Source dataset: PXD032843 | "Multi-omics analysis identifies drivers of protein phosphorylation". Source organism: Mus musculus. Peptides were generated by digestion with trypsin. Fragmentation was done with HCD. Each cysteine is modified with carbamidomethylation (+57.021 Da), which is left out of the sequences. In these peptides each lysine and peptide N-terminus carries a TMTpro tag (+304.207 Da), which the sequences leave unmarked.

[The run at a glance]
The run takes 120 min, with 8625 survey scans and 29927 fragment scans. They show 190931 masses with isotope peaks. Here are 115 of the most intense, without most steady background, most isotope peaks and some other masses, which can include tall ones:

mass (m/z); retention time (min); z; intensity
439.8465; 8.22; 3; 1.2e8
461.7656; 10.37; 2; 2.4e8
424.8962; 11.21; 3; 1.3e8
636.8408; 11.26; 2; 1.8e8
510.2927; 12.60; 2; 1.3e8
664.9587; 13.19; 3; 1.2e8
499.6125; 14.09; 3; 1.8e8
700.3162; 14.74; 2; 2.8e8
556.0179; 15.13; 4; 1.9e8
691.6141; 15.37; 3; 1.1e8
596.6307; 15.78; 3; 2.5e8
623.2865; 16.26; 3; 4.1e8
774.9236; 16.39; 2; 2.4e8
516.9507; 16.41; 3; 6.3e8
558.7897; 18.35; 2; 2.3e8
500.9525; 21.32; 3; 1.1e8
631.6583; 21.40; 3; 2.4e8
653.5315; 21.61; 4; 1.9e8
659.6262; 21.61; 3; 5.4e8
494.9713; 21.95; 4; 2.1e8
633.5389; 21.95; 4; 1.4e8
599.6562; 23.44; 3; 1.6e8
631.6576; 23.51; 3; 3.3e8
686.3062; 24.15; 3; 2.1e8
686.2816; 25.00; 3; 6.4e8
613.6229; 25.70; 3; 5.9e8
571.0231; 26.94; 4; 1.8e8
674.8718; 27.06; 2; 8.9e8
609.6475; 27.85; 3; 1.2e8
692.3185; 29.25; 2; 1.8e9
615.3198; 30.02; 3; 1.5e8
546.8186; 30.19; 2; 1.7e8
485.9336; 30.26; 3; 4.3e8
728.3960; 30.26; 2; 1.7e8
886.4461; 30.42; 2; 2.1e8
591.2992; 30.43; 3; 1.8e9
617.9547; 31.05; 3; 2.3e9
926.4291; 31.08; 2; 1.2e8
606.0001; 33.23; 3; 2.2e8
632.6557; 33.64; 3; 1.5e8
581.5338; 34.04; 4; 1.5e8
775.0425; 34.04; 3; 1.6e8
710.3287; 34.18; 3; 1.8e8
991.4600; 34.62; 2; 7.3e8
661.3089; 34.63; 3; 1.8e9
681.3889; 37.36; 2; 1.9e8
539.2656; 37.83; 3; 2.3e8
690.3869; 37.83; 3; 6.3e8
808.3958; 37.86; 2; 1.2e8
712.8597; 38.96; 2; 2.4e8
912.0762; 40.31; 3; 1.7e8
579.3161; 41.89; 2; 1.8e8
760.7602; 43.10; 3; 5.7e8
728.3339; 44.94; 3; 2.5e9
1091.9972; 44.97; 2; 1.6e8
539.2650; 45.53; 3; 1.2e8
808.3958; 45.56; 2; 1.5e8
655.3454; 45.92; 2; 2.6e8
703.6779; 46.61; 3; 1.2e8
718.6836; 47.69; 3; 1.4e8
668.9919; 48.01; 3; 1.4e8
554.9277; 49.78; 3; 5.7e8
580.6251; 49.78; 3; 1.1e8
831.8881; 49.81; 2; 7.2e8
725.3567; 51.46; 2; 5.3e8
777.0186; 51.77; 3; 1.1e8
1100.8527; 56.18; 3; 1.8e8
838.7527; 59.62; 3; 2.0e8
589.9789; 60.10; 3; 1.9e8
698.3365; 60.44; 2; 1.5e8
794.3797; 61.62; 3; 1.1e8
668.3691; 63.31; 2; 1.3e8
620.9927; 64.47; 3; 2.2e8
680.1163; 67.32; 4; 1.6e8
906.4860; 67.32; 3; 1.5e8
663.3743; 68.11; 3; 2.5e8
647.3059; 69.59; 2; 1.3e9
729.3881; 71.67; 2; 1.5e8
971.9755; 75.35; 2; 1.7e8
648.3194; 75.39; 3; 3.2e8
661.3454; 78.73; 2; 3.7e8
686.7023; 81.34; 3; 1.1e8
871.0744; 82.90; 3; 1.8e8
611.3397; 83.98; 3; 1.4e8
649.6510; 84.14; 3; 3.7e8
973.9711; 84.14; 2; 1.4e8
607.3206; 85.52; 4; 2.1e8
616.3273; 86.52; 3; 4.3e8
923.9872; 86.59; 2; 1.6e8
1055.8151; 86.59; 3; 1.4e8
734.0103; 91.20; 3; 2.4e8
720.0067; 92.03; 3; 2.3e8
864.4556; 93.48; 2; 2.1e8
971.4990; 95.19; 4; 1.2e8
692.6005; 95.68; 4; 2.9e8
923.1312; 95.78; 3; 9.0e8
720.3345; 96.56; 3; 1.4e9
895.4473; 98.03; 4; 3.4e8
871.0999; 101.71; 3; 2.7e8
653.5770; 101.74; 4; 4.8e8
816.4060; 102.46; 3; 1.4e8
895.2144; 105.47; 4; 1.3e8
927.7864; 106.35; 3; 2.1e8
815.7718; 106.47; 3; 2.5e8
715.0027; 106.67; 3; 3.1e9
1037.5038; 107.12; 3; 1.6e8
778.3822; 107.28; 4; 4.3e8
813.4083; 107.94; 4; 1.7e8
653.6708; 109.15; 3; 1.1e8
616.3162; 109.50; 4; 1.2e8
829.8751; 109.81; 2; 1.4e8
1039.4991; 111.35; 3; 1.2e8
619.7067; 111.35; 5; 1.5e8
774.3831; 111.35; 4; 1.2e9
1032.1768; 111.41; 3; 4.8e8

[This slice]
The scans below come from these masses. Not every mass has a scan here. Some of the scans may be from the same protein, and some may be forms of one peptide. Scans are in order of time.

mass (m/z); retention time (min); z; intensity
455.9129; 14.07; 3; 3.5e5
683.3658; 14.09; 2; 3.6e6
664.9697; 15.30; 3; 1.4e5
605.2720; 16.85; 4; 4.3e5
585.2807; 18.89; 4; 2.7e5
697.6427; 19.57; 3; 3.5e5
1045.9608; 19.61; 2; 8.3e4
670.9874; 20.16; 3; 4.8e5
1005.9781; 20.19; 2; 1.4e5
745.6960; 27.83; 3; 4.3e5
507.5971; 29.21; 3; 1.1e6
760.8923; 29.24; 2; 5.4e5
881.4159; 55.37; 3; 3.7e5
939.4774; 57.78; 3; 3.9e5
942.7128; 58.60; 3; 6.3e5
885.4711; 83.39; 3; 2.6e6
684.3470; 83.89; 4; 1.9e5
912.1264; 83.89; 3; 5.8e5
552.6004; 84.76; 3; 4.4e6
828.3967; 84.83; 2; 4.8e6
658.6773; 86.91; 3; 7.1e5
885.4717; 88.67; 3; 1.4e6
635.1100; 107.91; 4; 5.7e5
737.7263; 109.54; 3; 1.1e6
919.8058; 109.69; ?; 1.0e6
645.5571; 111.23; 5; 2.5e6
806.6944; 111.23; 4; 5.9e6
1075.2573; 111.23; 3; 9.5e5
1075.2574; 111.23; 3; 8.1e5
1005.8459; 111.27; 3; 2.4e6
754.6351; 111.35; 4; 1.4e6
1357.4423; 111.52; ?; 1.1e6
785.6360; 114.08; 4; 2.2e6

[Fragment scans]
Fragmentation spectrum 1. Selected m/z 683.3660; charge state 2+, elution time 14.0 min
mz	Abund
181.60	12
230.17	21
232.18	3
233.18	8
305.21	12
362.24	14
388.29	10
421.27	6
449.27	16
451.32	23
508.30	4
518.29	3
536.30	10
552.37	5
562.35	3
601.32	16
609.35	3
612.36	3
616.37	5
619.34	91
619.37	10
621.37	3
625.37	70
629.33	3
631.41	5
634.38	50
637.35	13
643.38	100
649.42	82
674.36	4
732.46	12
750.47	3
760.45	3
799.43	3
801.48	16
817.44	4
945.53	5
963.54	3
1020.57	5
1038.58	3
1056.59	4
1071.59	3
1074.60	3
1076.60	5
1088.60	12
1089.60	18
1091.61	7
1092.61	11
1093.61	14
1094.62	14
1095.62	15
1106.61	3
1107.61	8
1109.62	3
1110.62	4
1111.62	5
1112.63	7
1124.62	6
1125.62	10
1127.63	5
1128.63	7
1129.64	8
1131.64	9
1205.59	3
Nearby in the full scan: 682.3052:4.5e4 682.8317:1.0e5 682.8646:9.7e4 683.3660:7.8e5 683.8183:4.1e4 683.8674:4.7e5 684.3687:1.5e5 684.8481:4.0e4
Fragment annotation: 451.32 y1 +K, 552.37 y2 +T, 649.42 y3 +P, 362.24 b1 +G, 449.27 b2 +S, 536.30 b3 +S, 631.41 y3-H2O, 732.46 y4-H3PO4, 518.29 b3-H2O, 619.34 b4-H3PO4, 817.44 b6-H3PO4, 421.27 a2, 508.30 a3, 634.38 p-H3PO4 2+, 674.36 p-H2O 2+, 305.21 cleaved tag
Possible identities:
1. GSST(ph)PTK (95%)

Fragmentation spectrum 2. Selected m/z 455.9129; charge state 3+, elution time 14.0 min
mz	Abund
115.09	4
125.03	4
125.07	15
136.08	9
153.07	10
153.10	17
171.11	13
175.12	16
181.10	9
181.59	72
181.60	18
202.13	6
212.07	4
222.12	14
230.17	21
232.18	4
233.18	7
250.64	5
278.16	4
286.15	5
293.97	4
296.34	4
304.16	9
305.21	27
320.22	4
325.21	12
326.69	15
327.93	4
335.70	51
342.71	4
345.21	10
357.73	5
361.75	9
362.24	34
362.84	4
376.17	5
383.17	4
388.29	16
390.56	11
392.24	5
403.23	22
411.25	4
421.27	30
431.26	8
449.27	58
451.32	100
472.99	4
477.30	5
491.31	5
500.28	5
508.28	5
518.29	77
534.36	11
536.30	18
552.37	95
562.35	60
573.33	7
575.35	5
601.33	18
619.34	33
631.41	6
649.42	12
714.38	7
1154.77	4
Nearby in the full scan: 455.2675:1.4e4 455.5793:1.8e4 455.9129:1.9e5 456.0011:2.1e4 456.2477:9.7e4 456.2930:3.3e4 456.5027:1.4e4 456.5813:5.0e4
The same neutral mass as scan 1, at another charge and at about the same time. Recurring here: that scan's b1, b2, b3, y1, y2 and y3.
Fragment annotation: 451.32 y1 +K, 552.37 y2 +T, 649.42 y3 +P, 325.21 y3 2+, 362.24 b1 +G, 449.27 b2 +S, 536.30 b3 +S, 534.36 y2-H2O, 631.41 y3-H2O, 431.26 b2-H2O, 518.29 b3-H2O, 619.34 b4-H3PO4, 421.27 a2, 305.21 cleaved tag
Possible identities:
1. GSST(ph)PTK (95%)

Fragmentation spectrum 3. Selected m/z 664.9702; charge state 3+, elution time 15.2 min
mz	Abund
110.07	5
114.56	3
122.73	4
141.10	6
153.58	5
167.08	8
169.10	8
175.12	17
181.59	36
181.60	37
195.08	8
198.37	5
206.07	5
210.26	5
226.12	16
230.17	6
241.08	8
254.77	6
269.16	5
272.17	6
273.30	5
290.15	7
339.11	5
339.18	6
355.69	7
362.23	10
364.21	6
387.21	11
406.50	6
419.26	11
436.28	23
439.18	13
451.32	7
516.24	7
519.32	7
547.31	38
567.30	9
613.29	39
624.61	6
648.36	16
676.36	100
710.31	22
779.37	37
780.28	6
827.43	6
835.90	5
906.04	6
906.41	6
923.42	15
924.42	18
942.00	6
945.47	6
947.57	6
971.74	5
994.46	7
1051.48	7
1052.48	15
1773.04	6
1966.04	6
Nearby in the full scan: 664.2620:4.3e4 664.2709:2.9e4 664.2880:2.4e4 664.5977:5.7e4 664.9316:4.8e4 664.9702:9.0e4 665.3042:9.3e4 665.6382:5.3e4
Fragment annotation: 175.12 y1 +R, 290.15 y2 +D, 516.24 y4 +PE, 613.29 y5 +P, 439.18 y7 2+ +PS(ph), 362.23 b1 +G, 419.26 b2 +G, 547.31 b3 +Q, 676.36 b4 +E, 779.37 y7-H3PO4, 923.42 y9-H3PO4, 994.46 y10-H3PO4, 1051.48 y11-H3PO4, 519.32 a3, 648.36 a4, 141.10 int PA-CO, 169.10 int PA, 226.12 int PAG
Possible identities:
1. GGQEPAGAGSPS(ph)PPEDR (99%)

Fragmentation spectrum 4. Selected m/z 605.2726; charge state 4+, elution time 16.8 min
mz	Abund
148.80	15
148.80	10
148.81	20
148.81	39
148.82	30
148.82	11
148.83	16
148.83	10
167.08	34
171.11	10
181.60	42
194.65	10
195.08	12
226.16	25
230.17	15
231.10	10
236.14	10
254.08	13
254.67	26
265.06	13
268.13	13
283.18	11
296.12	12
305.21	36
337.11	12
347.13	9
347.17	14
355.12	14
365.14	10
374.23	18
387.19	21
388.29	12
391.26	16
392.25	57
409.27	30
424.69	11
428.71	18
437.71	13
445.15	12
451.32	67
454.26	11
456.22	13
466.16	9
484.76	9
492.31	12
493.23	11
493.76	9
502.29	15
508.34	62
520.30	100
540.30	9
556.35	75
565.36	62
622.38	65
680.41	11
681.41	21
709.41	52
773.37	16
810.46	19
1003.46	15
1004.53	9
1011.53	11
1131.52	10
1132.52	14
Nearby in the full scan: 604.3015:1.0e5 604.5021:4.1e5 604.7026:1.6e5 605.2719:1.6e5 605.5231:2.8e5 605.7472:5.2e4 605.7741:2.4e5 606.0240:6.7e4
Fragment annotation: 451.32 y1 +K, 226.16 y1 2+, 508.34 y2 +G, 254.67 y2 2+, 565.36 y3 +G, 283.18 y3 2+, 622.38 y4 +G, 709.41 y5 +S, 810.46 y6 +T, 454.26 y7 2+ +P, 392.25 b1 +S, 520.30 b2 +Q, 502.29 b2-H2O, 492.31 a2, 231.10 int TE, 305.21 cleaved tag
Possible identities:
1. SQS(ph)S(ph)DTEQPSPTSGGGK (25%)
2. SQSS(ph)DTEQPS(ph)PTSGGGK (25%)
3. SQS(ph)SDTEQPS(ph)PTSGGGK (15%)
4. SQSS(ph)DT(ph)EQPSPTSGGGK (10%)
5. something else (25%)

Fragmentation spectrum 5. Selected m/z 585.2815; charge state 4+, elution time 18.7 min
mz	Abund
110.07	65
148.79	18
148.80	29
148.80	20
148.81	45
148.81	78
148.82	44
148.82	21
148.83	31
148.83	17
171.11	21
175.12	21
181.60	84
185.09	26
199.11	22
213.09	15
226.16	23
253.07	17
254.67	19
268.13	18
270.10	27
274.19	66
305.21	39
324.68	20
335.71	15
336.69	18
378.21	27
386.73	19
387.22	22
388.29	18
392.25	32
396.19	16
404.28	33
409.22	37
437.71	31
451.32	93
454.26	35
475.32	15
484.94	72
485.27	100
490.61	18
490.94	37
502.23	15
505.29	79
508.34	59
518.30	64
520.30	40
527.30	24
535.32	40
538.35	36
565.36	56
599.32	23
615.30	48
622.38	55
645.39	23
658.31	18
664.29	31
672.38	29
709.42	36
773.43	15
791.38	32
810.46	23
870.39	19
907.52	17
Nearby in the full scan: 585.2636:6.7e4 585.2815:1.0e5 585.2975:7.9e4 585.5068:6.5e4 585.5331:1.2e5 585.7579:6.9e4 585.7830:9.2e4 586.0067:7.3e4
Fragment annotation: 451.32 y1 +K, 226.16 y1 2+, 508.34 y2 +G, 254.67 y2 2+, 565.36 y3 +G, 622.38 y4 +G, 709.42 y5 +S, 810.46 y6 +T, 907.52 y7 +P, 454.26 y7 2+, 392.25 b1 +S, 520.30 b2 +Q, 791.38 b5-H3PO4, 305.21 cleaved tag
Possible identities:
1. SQS(ph)SDTEQPSPTSGGGK (60%)
2. SQSS(ph)DTEQPSPTSGGGK (35%)

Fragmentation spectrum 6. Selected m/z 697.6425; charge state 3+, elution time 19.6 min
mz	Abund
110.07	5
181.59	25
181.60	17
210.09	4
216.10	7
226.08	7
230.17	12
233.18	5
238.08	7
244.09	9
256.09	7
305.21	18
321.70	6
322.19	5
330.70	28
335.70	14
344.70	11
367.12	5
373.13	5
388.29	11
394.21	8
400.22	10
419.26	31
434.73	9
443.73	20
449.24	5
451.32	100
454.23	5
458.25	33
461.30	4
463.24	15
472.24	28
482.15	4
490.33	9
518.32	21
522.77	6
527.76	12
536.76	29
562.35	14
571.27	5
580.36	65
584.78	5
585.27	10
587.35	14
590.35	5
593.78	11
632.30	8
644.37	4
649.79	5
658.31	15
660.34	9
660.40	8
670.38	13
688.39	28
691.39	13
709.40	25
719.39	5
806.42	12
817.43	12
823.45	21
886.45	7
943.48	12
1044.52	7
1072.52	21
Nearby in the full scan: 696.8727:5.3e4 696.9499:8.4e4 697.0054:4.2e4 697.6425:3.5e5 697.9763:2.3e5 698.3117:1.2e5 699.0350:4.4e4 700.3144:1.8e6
Fragment annotation: 451.32 y1 +K, 580.36 y2 +E, 709.40 y3 +E, 823.45 y4 +N, 419.26 b1 +N, 518.32 b2 +V, 562.35 y2-H2O, 691.39 y3-H2O, 806.42 y4-NH3, 587.35 b3-H3PO4, 688.39 b4-H3PO4, 817.43 b5-H3PO4, 490.33 a2, 216.10 int EN-CO, 226.08 int EN-H2O, 244.09 int EN, 373.13 int ENE, 305.21 cleaved tag
Possible identities:
1. NVS(ph)TES(ph)GENEEK (85%)
2. NVST(ph)ES(ph)GENEEK (15%)

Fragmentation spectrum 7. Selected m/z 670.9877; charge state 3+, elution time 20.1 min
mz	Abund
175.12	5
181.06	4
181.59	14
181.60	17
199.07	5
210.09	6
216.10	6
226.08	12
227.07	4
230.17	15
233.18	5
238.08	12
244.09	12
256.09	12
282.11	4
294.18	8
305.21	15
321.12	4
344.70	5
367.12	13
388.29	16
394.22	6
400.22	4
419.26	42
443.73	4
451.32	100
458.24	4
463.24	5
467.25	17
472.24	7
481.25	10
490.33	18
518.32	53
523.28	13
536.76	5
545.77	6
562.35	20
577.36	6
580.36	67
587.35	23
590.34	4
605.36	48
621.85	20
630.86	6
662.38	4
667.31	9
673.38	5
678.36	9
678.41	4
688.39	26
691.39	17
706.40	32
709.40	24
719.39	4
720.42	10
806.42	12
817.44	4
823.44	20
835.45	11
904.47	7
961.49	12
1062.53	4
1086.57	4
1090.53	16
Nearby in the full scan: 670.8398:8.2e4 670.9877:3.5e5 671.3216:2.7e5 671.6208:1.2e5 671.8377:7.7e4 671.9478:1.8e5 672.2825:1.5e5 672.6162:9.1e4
Against scan 6, this peptide measures about 79.96 Da lighter. The peaks in common include that scan's b1, b2, y1, y2, y3 and y4.
Fragment annotation: 451.32 y1 +K, 580.36 y2 +E, 709.40 y3 +E, 823.44 y4 +N, 419.26 b1 +N, 518.32 b2 +V, 605.36 b3 +S, 706.40 b4 +T, 835.45 b5 +E, 562.35 y2-H2O, 691.39 y3-H2O, 806.42 y4-NH3, 587.35 b3-H2O, 688.39 b4-H2O, 817.44 b5-H2O, 904.47 b6-H3PO4, 961.49 b7-H3PO4, 1090.53 b8-H3PO4, 490.33 a2, 577.36 a3, 678.41 a4, 216.10 int EN-CO, 226.08 int EN-H2O, 244.09 int EN, 305.21 cleaved tag
Possible identities:
1. NVSTES(ph)GENEEK (99%)

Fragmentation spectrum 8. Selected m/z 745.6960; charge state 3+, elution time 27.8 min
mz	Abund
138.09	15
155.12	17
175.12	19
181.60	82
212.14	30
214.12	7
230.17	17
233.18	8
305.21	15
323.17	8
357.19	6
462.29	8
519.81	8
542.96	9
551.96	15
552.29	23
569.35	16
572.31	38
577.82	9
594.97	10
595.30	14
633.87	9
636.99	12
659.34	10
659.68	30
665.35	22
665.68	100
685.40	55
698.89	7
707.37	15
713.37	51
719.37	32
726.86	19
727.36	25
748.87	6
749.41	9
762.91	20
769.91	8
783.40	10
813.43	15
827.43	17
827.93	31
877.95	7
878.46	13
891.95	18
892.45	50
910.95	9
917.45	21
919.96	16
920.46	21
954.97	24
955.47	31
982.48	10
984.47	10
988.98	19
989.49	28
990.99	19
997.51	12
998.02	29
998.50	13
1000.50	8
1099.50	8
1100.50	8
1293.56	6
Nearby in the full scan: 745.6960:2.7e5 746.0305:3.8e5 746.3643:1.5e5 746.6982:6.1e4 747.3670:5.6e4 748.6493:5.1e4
Fragment annotation: 175.12 y1 +R, 572.31 y5, 685.40 y6 +I, 462.29 b3 2+ +AKD, 519.81 b4 2+ +D, 357.19 y3-NH3, 783.40 y7-NH3, 984.47 y9-H3PO4, 1099.50 y10-H3PO4, 726.86 b8-H3PO4 2+, 305.21 cleaved tag, 727.36 b8-H3PO4 2+ isotope, 1100.50 y10-H3PO4 isotope
Possible identities:
1. AKDDDDS(ph)DIPTAQR (90%)

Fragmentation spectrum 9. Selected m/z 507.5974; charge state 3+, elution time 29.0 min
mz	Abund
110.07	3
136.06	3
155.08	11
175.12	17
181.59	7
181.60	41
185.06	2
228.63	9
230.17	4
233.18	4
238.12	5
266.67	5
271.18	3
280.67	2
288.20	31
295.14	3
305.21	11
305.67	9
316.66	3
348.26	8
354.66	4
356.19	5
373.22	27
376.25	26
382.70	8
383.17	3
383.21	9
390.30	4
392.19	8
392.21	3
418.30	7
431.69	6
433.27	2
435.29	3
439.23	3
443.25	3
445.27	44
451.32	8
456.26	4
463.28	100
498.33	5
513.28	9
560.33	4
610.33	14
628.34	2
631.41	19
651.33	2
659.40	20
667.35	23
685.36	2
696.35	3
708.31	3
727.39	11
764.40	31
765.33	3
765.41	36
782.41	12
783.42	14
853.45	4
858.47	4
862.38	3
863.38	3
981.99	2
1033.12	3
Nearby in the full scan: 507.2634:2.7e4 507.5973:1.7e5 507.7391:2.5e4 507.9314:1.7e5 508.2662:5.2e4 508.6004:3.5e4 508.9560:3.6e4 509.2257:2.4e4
Fragment annotation: 175.12 y1 +R, 373.22 y3 +PT, 708.31 y6 +PGT(ph), 354.66 y6 2+, 765.33 y7 +G, 383.17 y7 2+, 862.38 y8 +P, 431.69 y8 2+, 376.25 b1 +A, 463.28 b2 +S, 560.33 b3 +P, 659.40 b4 +V, 356.19 y3-NH3, 456.26 y4-H3PO4, 228.63 y4-H3PO4 2+, 513.28 y5-H3PO4, 610.33 y6-H3PO4, 305.67 y6-H3PO4 2+, 667.35 y7-H3PO4, 764.40 y8-H3PO4, 382.70 y8-H3PO4 2+, 445.27 b2-H2O, 348.26 a1, 435.29 a2, 631.41 a4, 155.08 int PG, 305.21 cleaved tag
Possible identities:
1. ASPVPGPGT(ph)PTR (99%)

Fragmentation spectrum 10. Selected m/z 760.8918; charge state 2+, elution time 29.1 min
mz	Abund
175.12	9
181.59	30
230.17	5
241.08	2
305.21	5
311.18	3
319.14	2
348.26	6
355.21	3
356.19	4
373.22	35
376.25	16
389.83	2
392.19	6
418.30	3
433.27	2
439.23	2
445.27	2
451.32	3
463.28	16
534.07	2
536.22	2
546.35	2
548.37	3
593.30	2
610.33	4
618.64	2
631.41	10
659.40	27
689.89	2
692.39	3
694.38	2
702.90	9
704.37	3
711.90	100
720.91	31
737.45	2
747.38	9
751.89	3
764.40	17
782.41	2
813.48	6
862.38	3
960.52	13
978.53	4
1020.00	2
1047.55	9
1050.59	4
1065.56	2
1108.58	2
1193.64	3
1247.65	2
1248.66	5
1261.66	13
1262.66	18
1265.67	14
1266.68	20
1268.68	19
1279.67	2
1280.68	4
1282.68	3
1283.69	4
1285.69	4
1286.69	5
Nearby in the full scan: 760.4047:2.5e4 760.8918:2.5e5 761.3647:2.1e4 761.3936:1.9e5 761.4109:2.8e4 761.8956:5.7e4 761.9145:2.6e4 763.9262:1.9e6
The same neutral mass as scan 9, at another charge and at about the same time. Recurring here: scan 9's b1, b2, b4, y1, y3 and y8.
Fragment annotation: 175.12 y1 +R, 373.22 y3 +PT, 862.38 y8, 376.25 b1 +A, 463.28 b2 +S, 659.40 b4 +PV, 813.48 b6 +PG, 355.21 y3-H2O, 356.19 y3-NH3, 536.22 y4-H2O, 610.33 y6-H3PO4, 764.40 y8-H3PO4, 960.52 y10-H3PO4, 1047.55 y11-H3PO4, 445.27 b2-H2O, 1050.59 b9-H3PO4, 348.26 a1, 631.41 a4, 711.90 p-H3PO4 2+, 751.89 p-H2O 2+, 305.21 cleaved tag
Possible identities:
1. ASPVPGPGT(ph)PTR (99%)

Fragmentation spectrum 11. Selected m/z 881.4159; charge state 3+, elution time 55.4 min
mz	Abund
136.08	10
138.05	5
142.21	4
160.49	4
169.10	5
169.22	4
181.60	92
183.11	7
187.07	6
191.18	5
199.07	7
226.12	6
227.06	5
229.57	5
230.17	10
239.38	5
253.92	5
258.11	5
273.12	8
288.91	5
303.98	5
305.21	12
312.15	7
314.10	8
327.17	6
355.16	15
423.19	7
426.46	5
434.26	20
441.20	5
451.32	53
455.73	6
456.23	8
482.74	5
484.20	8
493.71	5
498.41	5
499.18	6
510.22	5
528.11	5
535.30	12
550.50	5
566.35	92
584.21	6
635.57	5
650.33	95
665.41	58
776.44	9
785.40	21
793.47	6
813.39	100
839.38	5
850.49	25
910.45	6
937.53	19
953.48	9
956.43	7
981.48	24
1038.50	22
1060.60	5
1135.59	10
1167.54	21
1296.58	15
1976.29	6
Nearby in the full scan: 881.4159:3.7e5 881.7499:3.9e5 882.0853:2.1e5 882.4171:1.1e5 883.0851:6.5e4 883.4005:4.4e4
Fragment annotation: 451.32 y1 +K, 566.35 y2 +D, 665.41 y3 +V, 793.47 y4 +Q, 850.49 y5 +G, 937.53 y6 +S, 434.26 b1 +E, 535.30 b2 +T, 650.33 b3 +D, 813.39 b4 +Y, 910.45 b5 +P, 981.48 b6 +A, 1038.50 b7 +G, 1167.54 b8 +E, 1296.58 b9 +E, 776.44 y4-NH3, 1135.59 y8-H3PO4, 785.40 a4, 953.48 a6, 169.10 int PA, 187.07 int GE, 226.12 int PAG, 258.11 int AGE, 273.12 int SGQ, 355.16 int PAGE, 484.20 int PAGEE, 136.08 imm. Y, 305.21 cleaved tag
Possible identities:
1. ETDYPAGEELS(ph)ESGQVDK (98%)

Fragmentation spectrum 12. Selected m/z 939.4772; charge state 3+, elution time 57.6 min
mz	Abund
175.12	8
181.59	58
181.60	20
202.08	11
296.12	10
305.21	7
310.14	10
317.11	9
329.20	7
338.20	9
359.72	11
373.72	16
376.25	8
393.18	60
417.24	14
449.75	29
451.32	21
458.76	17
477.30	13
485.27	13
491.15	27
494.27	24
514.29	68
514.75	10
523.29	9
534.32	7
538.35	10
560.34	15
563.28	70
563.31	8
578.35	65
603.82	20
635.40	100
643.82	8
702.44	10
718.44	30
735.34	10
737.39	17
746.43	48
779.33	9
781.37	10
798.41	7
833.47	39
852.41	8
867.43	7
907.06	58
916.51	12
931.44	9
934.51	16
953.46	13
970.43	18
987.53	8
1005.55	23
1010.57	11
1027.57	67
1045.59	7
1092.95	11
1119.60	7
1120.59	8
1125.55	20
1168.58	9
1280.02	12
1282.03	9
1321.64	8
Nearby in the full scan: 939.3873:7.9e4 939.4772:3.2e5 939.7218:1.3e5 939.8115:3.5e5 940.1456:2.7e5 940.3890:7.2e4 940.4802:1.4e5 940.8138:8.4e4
Fragment annotation: 451.32 y1 +K, 538.35 y2 +S, 635.40 y3 +P, 931.44 y5 +DT(ph), 514.75 y6 2+ +P, 1125.55 y7 +P, 563.28 y7 2+, 376.25 b1 +A, 477.30 b2 +T, 578.35 b3 +T, 746.43 b5 +PA, 833.47 b6 +S, 934.51 b7 +T, 1005.55 b8 +A, 1119.60 b9 +N, 1321.64 b11 +SD, 718.44 y4-H3PO4, 798.41 y4-H2O, 359.72 y4-H3PO4 2+, 417.24 y5-H3PO4 2+, 1027.57 y7-H3PO4, 514.29 y7-H3PO4 2+, 560.34 b3-H2O, 916.51 b7-H2O, 987.53 b8-H2O, 202.08 int NS, 310.14 int PPD, 317.11 int NSD, 491.15 int PPDT(ph), 305.21 cleaved tag, 1120.59 b9 isotope
Possible identities:
1. ATTPASTANSDVSAIPPDT(ph)PSK (99%)

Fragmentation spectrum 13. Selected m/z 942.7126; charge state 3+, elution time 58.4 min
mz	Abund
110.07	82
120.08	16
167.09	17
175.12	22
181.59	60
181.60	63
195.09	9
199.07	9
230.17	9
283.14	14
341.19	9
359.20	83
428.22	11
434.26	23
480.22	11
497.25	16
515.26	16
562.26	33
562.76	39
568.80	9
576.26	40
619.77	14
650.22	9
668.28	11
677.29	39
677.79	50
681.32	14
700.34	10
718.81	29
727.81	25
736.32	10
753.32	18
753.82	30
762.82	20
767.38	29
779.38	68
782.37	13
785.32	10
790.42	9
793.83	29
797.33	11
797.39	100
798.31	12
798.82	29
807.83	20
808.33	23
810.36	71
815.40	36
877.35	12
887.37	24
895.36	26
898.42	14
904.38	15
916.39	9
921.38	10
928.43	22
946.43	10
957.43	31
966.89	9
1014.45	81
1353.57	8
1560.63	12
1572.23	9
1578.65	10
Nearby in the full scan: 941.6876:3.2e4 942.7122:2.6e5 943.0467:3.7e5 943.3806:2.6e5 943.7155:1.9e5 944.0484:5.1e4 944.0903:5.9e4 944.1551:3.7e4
Fragment annotation: 175.12 y1 +R, 359.20 y3 +PS, 798.31 y7, 895.36 y8 +P, 434.26 b1 +E, 681.32 b3 +CS, 810.36 b4 +E, 957.43 b5 +F, 1014.45 b6 +G, 576.26 b7 2+ +H, 619.77 b8 2+ +S, 1353.57 b9 +D, 677.29 b9 2+, 727.81 b10 2+ +T, 807.83 b11 2+ +C, 341.19 y3-H2O, 428.22 y4-H3PO4, 515.26 y5-H3PO4, 700.34 y7-H3PO4, 797.39 y8-H3PO4, 877.35 y8-H2O, 928.43 y9-H3PO4, 668.28 b9-H2O 2+, 718.81 b10-H2O 2+, 798.82 b11-H2O 2+, 782.37 a4, 167.09 int GH-CO, 195.09 int GH, 283.14 int PGQ, 110.07 imm. H, 120.08 imm. F, 677.79 b9 2+ isotope, 808.33 b11 2+ isotope
Possible identities:
1. ECSEFGHSDTCWMPGQSS(ph)PSR (95%)

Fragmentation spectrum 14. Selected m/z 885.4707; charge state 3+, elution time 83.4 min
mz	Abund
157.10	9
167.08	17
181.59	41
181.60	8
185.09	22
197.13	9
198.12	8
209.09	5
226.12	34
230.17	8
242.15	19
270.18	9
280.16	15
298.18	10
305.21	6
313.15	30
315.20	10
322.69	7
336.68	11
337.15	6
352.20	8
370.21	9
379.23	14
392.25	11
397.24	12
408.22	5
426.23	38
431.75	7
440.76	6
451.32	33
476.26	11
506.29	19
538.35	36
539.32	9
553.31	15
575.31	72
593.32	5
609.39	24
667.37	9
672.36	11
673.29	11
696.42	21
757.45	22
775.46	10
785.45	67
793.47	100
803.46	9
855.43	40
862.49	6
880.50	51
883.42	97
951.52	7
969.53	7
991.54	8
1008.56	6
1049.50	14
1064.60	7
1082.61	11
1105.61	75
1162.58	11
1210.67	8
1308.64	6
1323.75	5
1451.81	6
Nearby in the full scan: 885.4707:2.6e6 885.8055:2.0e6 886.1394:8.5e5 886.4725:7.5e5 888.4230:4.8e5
Fragment annotation: 451.32 y1 +K, 538.35 y2 +S, 609.39 y3 +A, 696.42 y4 +S, 793.47 y5 +P, 397.24 y5 2+, 880.50 y6 +S, 440.76 y6 2+, 1008.56 y7 +Q, 1105.61 y8 +P, 553.31 y8 2+, 392.25 b1 +S, 506.29 b2 +N, 673.29 b3 +S(ph), 883.42 b5 +PL, 1308.64 b9, 775.46 y5-H2O, 862.49 y6-H2O, 431.75 y6-H2O 2+, 991.54 y7-NH3, 575.31 b3-H3PO4, 672.36 b4-H3PO4, 785.45 b5-H3PO4, 969.53 b7-H3PO4, 1049.50 b7-H2O, 1082.61 b8-H3PO4, 1162.58 b8-H2O, 1210.67 b9-H3PO4, 1323.75 b10-H3PO4, 1451.81 b11-H3PO4, 855.43 a5, 157.10 int PS-CO, 167.08 int PS-H2O, 185.09 int PS, 198.12 int QP-CO, 226.12 int QP, 242.15 int IQ, 280.16 int LPS-H2O, 298.18 int LPS, 313.15 int PQS, 370.21 int QLQ, 426.23 int PSIQ, 539.32 int PSIQL, 667.37 int PSIQLQ, 305.21 cleaved tag
Possible identities:
1. SNS(ph)PLPSIQLQPQSPSASK (99%)

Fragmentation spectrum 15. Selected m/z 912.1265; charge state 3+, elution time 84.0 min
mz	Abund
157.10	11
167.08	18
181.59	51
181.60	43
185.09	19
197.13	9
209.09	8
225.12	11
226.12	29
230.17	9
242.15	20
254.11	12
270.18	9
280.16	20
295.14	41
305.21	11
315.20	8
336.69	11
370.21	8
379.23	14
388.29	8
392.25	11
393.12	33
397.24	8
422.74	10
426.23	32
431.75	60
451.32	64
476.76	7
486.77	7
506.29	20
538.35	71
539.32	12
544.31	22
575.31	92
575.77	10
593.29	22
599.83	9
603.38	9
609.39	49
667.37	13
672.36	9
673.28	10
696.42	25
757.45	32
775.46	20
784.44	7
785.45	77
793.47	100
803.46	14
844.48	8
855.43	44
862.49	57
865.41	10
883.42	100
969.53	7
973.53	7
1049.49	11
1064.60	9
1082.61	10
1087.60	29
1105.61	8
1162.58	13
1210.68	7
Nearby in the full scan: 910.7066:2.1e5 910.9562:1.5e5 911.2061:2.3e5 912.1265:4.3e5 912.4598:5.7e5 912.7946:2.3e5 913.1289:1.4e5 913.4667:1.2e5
Compared with scan 14, this peptide measures about 79.97 Da heavier. The peaks in common include scan 14's b3, b5, y1, y2, y3, y4, y5 and y5 2+. Moved by the same mass, divided by the ion's charge: scan 14's y8 2+ to 593.29.
Fragment annotation: 451.32 y1 +K, 538.35 y2 +S, 609.39 y3 +A, 696.42 y4 +S, 793.47 y5 +P, 397.24 y5 2+, 593.29 y8 2+ +PQS(ph), 392.25 b1 +S, 506.29 b2 +N, 673.28 b3 +S(ph), 883.42 b5 +PL, 775.46 y5-H2O, 862.49 y6-H3PO4, 431.75 y6-H3PO4 2+, 1087.60 y8-H3PO4, 544.31 y8-H3PO4 2+, 575.31 b3-H3PO4, 672.36 b4-H3PO4, 785.45 b5-H3PO4, 865.41 b5-H2O, 969.53 b7-H3PO4, 1049.49 b7-H2O, 1082.61 b8-H3PO4, 1162.58 b8-H2O, 1210.68 b9-H3PO4, 855.43 a5, 157.10 int PS-CO, 167.08 int PS-H2O, 185.09 int PS, 226.12 int QP, 242.15 int IQ, 370.21 int QLQ, 393.12 int PQS(ph), 426.23 int PSIQ, 539.32 int PSIQL, 667.37 int PSIQLQ, 305.21 cleaved tag
Possible identities:
1. SNS(ph)PLPSIQLQPQS(ph)PSASK (99%)

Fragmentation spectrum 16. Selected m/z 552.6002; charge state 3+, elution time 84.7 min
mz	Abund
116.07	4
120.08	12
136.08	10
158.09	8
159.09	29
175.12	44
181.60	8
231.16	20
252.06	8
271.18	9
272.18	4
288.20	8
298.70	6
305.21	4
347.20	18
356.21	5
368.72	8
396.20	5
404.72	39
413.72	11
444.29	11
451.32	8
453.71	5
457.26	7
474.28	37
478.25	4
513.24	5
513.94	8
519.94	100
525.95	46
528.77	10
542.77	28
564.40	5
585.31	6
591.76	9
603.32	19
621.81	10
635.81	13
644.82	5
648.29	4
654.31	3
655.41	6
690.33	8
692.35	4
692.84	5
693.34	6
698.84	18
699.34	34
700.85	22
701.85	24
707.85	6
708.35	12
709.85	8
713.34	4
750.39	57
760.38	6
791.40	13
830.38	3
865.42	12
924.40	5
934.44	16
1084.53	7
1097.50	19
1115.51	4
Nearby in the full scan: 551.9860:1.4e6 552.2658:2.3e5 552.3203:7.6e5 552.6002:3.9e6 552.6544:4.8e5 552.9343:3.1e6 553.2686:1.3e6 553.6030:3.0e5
Fragment annotation: 175.12 y1 +R, 288.20 y2 +L, 474.28 y3 +W, 603.32 y4 +E, 750.39 y5 +F, 865.42 y6 +D, 231.16 b1 2+ +R, 453.71 b4 2+ +YS(ph)D, 591.76 b6 2+ +FE, 158.09 y1-NH3, 271.18 y2-NH3, 457.26 y3-NH3, 585.31 y4-H2O, 934.44 y7-H3PO4, 1097.50 y8-H3PO4, 347.20 b3-H3PO4 2+, 404.72 b4-H3PO4 2+, 478.25 b5-H3PO4 2+, 1084.53 b6-H3PO4, 542.77 b6-H3PO4 2+, 635.81 b7-H3PO4 2+, 692.35 b8-H3PO4 2+, 519.94 p-H3PO4 3+, 120.08 imm. F, 136.08 imm. Y, 159.09 imm. W, 305.21 cleaved tag
Possible identities:
1. RYS(ph)DFEWLR (99%)

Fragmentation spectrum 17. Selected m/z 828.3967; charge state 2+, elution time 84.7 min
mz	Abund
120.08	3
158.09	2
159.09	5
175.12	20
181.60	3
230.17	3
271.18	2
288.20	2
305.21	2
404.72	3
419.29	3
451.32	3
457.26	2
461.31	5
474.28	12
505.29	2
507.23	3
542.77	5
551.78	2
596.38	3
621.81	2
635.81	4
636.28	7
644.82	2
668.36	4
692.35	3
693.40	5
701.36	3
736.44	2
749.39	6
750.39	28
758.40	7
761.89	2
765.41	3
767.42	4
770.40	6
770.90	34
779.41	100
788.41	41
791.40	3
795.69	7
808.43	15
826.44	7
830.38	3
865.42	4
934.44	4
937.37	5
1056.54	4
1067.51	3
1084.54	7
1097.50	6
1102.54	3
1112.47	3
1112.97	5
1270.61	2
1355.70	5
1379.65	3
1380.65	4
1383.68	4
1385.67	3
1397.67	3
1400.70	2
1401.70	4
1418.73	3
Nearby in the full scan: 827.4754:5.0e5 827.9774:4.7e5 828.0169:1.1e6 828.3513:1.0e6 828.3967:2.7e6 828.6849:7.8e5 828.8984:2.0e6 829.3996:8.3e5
Same neutral mass as scan 16, in a different charge state and at about the same time. Recurring here: that scan's y1, y2, y3, y5 and y6.
Fragment annotation: 175.12 y1 +R, 288.20 y2 +L, 474.28 y3 +W, 750.39 y5 +FE, 865.42 y6 +D, 461.31 b1 +R, 158.09 y1-NH3, 271.18 y2-NH3, 457.26 y3-NH3, 934.44 y7-H3PO4, 1097.50 y8-H3PO4, 693.40 b3-H3PO4, 808.43 b4-H3PO4, 404.72 b4-H3PO4 2+, 1084.54 b6-H3PO4, 542.77 b6-H3PO4 2+, 1270.61 b7-H3PO4, 635.81 b7-H3PO4 2+, 692.35 b8-H3PO4 2+, 596.38 a2, 779.41 p-H3PO4 2+, 120.08 imm. F, 159.09 imm. W, 305.21 cleaved tag
Possible identities:
1. RYS(ph)DFEWLR (99%)

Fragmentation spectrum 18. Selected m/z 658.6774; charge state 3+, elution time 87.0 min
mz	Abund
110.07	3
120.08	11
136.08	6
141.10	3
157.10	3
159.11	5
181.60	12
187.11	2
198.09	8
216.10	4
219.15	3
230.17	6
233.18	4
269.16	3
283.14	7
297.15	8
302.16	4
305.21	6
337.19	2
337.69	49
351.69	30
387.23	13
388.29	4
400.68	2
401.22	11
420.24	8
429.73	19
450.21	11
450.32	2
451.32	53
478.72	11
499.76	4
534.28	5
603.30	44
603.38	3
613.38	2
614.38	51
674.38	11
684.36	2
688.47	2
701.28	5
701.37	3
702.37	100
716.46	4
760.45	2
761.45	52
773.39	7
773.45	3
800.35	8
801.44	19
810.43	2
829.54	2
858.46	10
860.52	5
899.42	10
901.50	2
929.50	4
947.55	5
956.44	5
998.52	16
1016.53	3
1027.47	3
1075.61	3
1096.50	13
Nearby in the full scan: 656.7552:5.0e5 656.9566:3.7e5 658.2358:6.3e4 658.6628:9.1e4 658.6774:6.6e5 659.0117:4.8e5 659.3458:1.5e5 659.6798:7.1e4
Fragment annotation: 451.32 y1 +K, 614.38 y2 +Y, 761.45 y3 +F, 860.52 y4 +V, 947.55 y5 +S, 1075.61 y7 +GA, 420.24 b1 +D, 534.28 b3 +GG, 701.28 b4 +S(ph), 800.35 b5 +V, 899.42 b6 +V, 956.44 b7 +G, 1027.47 b8 +A, 603.30 b4-H3PO4, 702.37 b5-H3PO4, 801.44 b6-H3PO4, 858.46 b7-H3PO4, 929.50 b8-H3PO4, 1016.53 b9-H3PO4, 1096.50 b9-H2O, 157.10 int VG, 159.11 int SV-CO, 187.11 int SV, 198.09 int GAS-H2O, 216.10 int GAS, 120.08 imm. F, 136.08 imm. Y, 305.21 cleaved tag
Possible identities:
1. DGGS(ph)VVGASVFYK (99%)

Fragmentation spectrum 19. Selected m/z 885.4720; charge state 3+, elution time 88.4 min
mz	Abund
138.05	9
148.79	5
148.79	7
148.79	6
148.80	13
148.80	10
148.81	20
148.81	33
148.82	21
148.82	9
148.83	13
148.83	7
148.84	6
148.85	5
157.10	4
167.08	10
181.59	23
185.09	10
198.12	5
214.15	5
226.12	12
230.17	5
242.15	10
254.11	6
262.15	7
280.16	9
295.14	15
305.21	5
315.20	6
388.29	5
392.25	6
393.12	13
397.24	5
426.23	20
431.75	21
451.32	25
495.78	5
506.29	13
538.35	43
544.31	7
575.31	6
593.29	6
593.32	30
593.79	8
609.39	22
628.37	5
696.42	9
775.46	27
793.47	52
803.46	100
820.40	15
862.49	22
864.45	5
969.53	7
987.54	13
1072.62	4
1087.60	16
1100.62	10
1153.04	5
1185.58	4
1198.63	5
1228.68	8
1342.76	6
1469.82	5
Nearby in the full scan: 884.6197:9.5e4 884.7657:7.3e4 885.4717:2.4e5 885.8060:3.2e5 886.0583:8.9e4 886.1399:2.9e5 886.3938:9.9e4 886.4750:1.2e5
The same precursor as scan 14, but 5 min later. A modification may sit on another residue here, which would move the fragments between the two sites. The peaks in common include scan 14's b1, b2, y1, y2, y3, y4, y5 and y5 2+.
Fragment annotation: 451.32 y1 +K, 538.35 y2 +S, 609.39 y3 +A, 696.42 y4 +S, 793.47 y5 +P, 397.24 y5 2+, 1185.58 y8 +PQS(ph), 593.29 y8 2+, 392.25 b1 +S, 506.29 b2 +N, 593.32 b3 +S, 803.46 b5 +PL, 987.54 b7 +PS, 1100.62 b8 +I, 1228.68 b9 +Q, 1469.82 b11 +LQ, 775.46 y5-H2O, 862.49 y6-H3PO4, 431.75 y6-H3PO4 2+, 495.78 y7-H3PO4 2+, 1087.60 y8-H3PO4, 544.31 y8-H3PO4 2+, 575.31 b3-H2O, 969.53 b7-H2O, 1072.62 a8, 157.10 int SP-CO, 167.08 int SP-H2O, 185.09 int SP, 198.12 int QP-CO, 214.15 int IQ-CO, 226.12 int QP, 242.15 int IQ, 393.12 int PQS(ph), 426.23 int PSIQ, 305.21 cleaved tag, 593.79 y8 2+ isotope
Possible identities:
1. SNSPLPSIQLQPQS(ph)PSASK (99%)

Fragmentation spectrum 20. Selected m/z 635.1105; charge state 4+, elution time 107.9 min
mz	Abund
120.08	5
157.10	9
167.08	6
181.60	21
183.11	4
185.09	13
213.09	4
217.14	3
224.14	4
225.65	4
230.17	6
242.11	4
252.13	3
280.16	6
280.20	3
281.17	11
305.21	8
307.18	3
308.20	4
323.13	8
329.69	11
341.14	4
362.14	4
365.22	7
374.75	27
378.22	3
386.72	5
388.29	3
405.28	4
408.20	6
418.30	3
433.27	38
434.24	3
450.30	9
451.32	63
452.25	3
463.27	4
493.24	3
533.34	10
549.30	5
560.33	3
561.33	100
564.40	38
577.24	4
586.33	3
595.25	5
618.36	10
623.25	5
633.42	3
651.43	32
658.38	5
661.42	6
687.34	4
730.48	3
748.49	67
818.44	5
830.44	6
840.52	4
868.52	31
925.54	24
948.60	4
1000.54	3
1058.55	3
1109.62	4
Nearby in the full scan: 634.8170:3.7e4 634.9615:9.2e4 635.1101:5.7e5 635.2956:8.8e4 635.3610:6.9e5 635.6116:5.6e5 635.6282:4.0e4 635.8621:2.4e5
Fragment annotation: 451.32 y1 +K, 564.40 y2 +L, 651.43 y3 +S, 748.49 y4 +P, 374.75 y4 2+, 948.60 y6 +SL, 433.27 b1 +Q, 561.33 b2 +Q, 658.38 b3 +P, 868.52 b5 +PL, 925.54 b6 +G, 1109.62 b8 +PS, 633.42 y3-H2O, 730.48 y4-H2O, 405.28 a1, 533.34 a2, 840.52 a5, 157.10 int PS-CO, 167.08 int PS-H2O, 185.09 int PS, 242.11 int GPS, 308.20 int PPL, 365.22 int PPLG, 452.25 int PLGPS, 549.30 int PPLGPS, 305.21 cleaved tag
Possible identities:
1. QQPPLGPSSS(ph)LLSLPSLK (50%)
2. QQPPLGPSS(ph)SLLSLPSLK (40%)

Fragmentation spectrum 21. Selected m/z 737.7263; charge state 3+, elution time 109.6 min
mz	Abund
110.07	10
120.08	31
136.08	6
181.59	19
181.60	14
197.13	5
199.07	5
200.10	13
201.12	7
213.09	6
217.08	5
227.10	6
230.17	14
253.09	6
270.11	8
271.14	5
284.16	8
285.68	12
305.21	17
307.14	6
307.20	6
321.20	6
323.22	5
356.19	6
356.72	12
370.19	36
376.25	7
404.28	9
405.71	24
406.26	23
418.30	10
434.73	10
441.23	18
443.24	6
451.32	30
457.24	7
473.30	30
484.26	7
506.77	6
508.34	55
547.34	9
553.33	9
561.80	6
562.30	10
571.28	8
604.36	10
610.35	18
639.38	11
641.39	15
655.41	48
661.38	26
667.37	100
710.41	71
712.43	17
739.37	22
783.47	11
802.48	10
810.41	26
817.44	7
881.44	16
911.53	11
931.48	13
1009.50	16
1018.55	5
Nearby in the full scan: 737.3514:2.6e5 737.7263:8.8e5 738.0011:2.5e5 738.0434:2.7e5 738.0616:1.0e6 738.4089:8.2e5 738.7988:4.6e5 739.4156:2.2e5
Fragment annotation: 451.32 y1 +K, 508.34 y2 +G, 655.41 y3 +F, 802.48 y4 +F, 1018.55 y6 +DT, 404.28 b1 +V, 571.28 b2 +S(ph), 739.37 b4 +PA, 810.41 b5 +A, 881.44 b6 +A, 1009.50 b7 +Q, 473.30 b2-H3PO4, 641.39 b4-H3PO4, 712.43 b5-H3PO4, 783.47 b6-H3PO4, 911.53 b7-H3PO4, 271.14 int AAQ, 120.08 imm. F, 305.21 cleaved tag
Possible identities:
1. VS(ph)PAAAQLADTFFGK (99%)

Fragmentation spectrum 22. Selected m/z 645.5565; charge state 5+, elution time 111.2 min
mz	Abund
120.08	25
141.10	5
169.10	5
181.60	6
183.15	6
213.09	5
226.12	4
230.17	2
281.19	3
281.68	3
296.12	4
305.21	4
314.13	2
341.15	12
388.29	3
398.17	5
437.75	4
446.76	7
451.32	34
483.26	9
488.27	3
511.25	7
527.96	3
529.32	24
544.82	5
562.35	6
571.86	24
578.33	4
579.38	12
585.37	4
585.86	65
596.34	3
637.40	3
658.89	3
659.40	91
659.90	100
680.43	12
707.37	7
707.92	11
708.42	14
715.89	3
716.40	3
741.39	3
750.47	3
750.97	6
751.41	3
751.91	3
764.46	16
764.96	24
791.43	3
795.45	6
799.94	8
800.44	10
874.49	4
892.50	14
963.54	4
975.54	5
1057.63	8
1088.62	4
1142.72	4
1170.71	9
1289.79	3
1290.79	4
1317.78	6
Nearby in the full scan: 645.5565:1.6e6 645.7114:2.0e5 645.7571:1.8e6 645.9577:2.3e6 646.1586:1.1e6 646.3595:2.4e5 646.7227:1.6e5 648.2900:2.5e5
Fragment annotation: 451.32 y1 +K, 579.38 y2 +Q, 680.43 y3 +T, 795.45 y4 +D, 892.50 y5 +P, 446.76 y5 2+, 1057.63 b7, 529.32 b7 2+, 1170.71 b8 +I, 585.86 b8 2+, 1317.78 b9 +F, 659.40 b9 2+, 707.92 b10 2+ +P, 764.46 b11 2+ +L, 562.35 y2-NH3, 281.68 y2-NH3 2+, 874.49 y5-H2O, 437.75 y5-H2O 2+, 975.54 y6-H3PO4, 488.27 y6-H3PO4 2+, 1088.62 y7-H3PO4, 544.82 y7-H3PO4 2+, 715.89 y11-H3PO4 2+, 751.41 y12-H3PO4 2+, 799.94 y13-H3PO4 2+, 1142.72 a8, 1289.79 a9, 141.10 int PA-CO, 169.10 int PA, 213.09 int PD, 226.12 int PAG, 296.12 int PDT-H2O, 314.13 int PDT, 341.15 int PAGD, 398.17 int PAGDG, 511.25 int PAGDGL, 120.08 imm. F, 305.21 cleaved tag, 659.90 b9 2+ isotope, 708.42 b10 2+ isotope, 716.40 y11-H3PO4 2+ isotope, 751.91 y12-H3PO4 2+ isotope, 764.96 b11 2+ isotope, 800.44 y13-H3PO4 2+ isotope, 1290.79 a9 isotope
Possible identities:
1. ERPISLGIFPLPAGDGLLT(ph)PDTQK (99%)

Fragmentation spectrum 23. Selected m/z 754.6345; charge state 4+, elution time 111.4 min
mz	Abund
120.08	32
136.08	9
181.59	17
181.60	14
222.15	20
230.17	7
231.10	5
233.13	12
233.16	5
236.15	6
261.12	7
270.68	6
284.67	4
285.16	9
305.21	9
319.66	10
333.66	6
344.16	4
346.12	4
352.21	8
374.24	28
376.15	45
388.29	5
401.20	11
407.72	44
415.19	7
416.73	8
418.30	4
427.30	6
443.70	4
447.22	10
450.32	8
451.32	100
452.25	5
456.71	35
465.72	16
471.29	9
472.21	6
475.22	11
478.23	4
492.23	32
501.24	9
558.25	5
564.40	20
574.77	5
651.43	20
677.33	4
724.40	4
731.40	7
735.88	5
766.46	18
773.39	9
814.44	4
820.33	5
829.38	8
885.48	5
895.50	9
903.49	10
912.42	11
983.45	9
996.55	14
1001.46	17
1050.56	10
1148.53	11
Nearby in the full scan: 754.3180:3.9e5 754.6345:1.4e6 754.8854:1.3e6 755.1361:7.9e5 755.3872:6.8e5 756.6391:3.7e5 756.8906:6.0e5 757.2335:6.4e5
Fragment annotation: 451.32 y1 +K, 564.40 y2 +I, 651.43 y3 +S, 766.46 y4 +D, 895.50 y5 +E, 996.55 y6 +T, 735.88 y10 2+, 472.21 b1 +S(ph), 829.38 b4 +PPY, 1001.46 b6 +TA, 1148.53 b7 +F, 471.29 b2-H3PO4, 731.40 b4-H3PO4, 912.42 b5-H2O, 903.49 b6-H3PO4, 983.45 b6-H2O, 1050.56 b7-H3PO4, 231.10 int TE, 233.13 int PY-CO, 261.12 int PY, 285.16 int LGN, 346.12 int TED, 376.15 int PYD, 475.22 int PYDV, 677.33 int PPYTAF, 120.08 imm. F, 136.08 imm. Y, 305.21 cleaved tag
Possible identities:
1. S(ph)PPYTAFLGNLPYDVTEDSIK (99%)

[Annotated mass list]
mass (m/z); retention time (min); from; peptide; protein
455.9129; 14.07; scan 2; GSST(ph)PTK; Spag9
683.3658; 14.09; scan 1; GSST(ph)PTK; Spag9
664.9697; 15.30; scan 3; GGQEPAGAGSPS(ph)PPEDR; Pcdh1
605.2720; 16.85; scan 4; SQS(ph)S(ph)DTEQPSPTSGGGK (only a guess); Eif4b, if the peptide is right
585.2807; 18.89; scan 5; SQS(ph)SDTEQPSPTSGGGK (site uncertain); Eif4b
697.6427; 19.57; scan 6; NVS(ph)TES(ph)GENEEK (site uncertain); Spag9
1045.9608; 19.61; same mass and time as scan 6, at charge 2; NVS(ph)TES(ph)GENEEK (site uncertain); Spag9
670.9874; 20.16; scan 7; NVSTES(ph)GENEEK; Spag9
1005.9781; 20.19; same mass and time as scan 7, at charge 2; NVSTES(ph)GENEEK; Spag9
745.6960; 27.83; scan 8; AKDDDDS(ph)DIPTAQR; Spag9
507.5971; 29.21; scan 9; ASPVPGPGT(ph)PTR; Tbc1d10b
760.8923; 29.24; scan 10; ASPVPGPGT(ph)PTR; Tbc1d10b
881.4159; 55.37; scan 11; ETDYPAGEELS(ph)ESGQVDK; Spag9
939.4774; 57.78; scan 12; ATTPASTANSDVSAIPPDT(ph)PSK; Spag9
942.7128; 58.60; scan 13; ECSEFGHSDTCWMPGQSS(ph)PSR; Pcdh1
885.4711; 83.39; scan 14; SNS(ph)PLPSIQLQPQSPSASK; Pcdh1
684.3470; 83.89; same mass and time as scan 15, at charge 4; SNS(ph)PLPSIQLQPQS(ph)PSASK; Pcdh1
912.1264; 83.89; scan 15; SNS(ph)PLPSIQLQPQS(ph)PSASK; Pcdh1
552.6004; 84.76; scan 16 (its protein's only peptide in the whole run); RYS(ph)DFEWLR; Snx3 (rests on one peptide)
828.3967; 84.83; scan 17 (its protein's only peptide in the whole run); RYS(ph)DFEWLR; Snx3 (rests on one peptide)
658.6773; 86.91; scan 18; DGGS(ph)VVGASVFYK; Spag9
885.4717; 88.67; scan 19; SNSPLPSIQLQPQS(ph)PSASK; Pcdh1
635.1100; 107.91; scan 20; QQPPLGPSSS(ph)LLSLPSLK (site uncertain); Tbc1d10b
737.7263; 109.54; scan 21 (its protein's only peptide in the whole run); VS(ph)PAAAQLADTFFGK; Kmt2d (rests on one peptide)
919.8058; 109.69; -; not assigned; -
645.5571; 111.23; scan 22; ERPISLGIFPLPAGDGLLT(ph)PDTQK; Spag9
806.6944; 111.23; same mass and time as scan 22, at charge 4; ERPISLGIFPLPAGDGLLT(ph)PDTQK; Spag9
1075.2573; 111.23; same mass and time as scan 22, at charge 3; ERPISLGIFPLPAGDGLLT(ph)PDTQK; Spag9
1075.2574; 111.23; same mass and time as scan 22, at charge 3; ERPISLGIFPLPAGDGLLT(ph)PDTQK; Spag9
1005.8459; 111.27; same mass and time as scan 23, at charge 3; S(ph)PPYTAFLGNLPYDVTEDSIK; Eif4b
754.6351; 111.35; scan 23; S(ph)PPYTAFLGNLPYDVTEDSIK; Eif4b
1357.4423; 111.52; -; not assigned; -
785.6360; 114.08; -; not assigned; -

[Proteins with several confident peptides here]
- Scans 1, 2, 6, 7, 8, 11, 12, 18 and 22: 7 peptides of C-Jun-amino-terminal kinase-interacting protein 4 (Spag9, Q58A65). These scans cover residues 199-222, 274-295, 327-338, 362-368, 487-500, 702-714 and 803-820 of its 1321 residues.
- Scans 3, 13, 14, 15 and 19: 3 peptides of Protocadherin 1 (Pcdh1, F7BJK1). These scans cover residues 810-828, 962-982 and 1001-1017 of its 1077 residues.
- Scans 5 and 23: 2 peptides of Eukaryotic translation initiation factor 4B (Eif4b, Q8BGD9). These scans cover residues 93-113 and 495-511 of its 611 residues. Scan 4 may belong here too.
- Scans 9, 10 and 20: 2 peptides of TBC1 domain family member 10B (Tbc1d10b, Q8BHL3). These scans cover residues 128-139 and 635-652 of its 798 residues.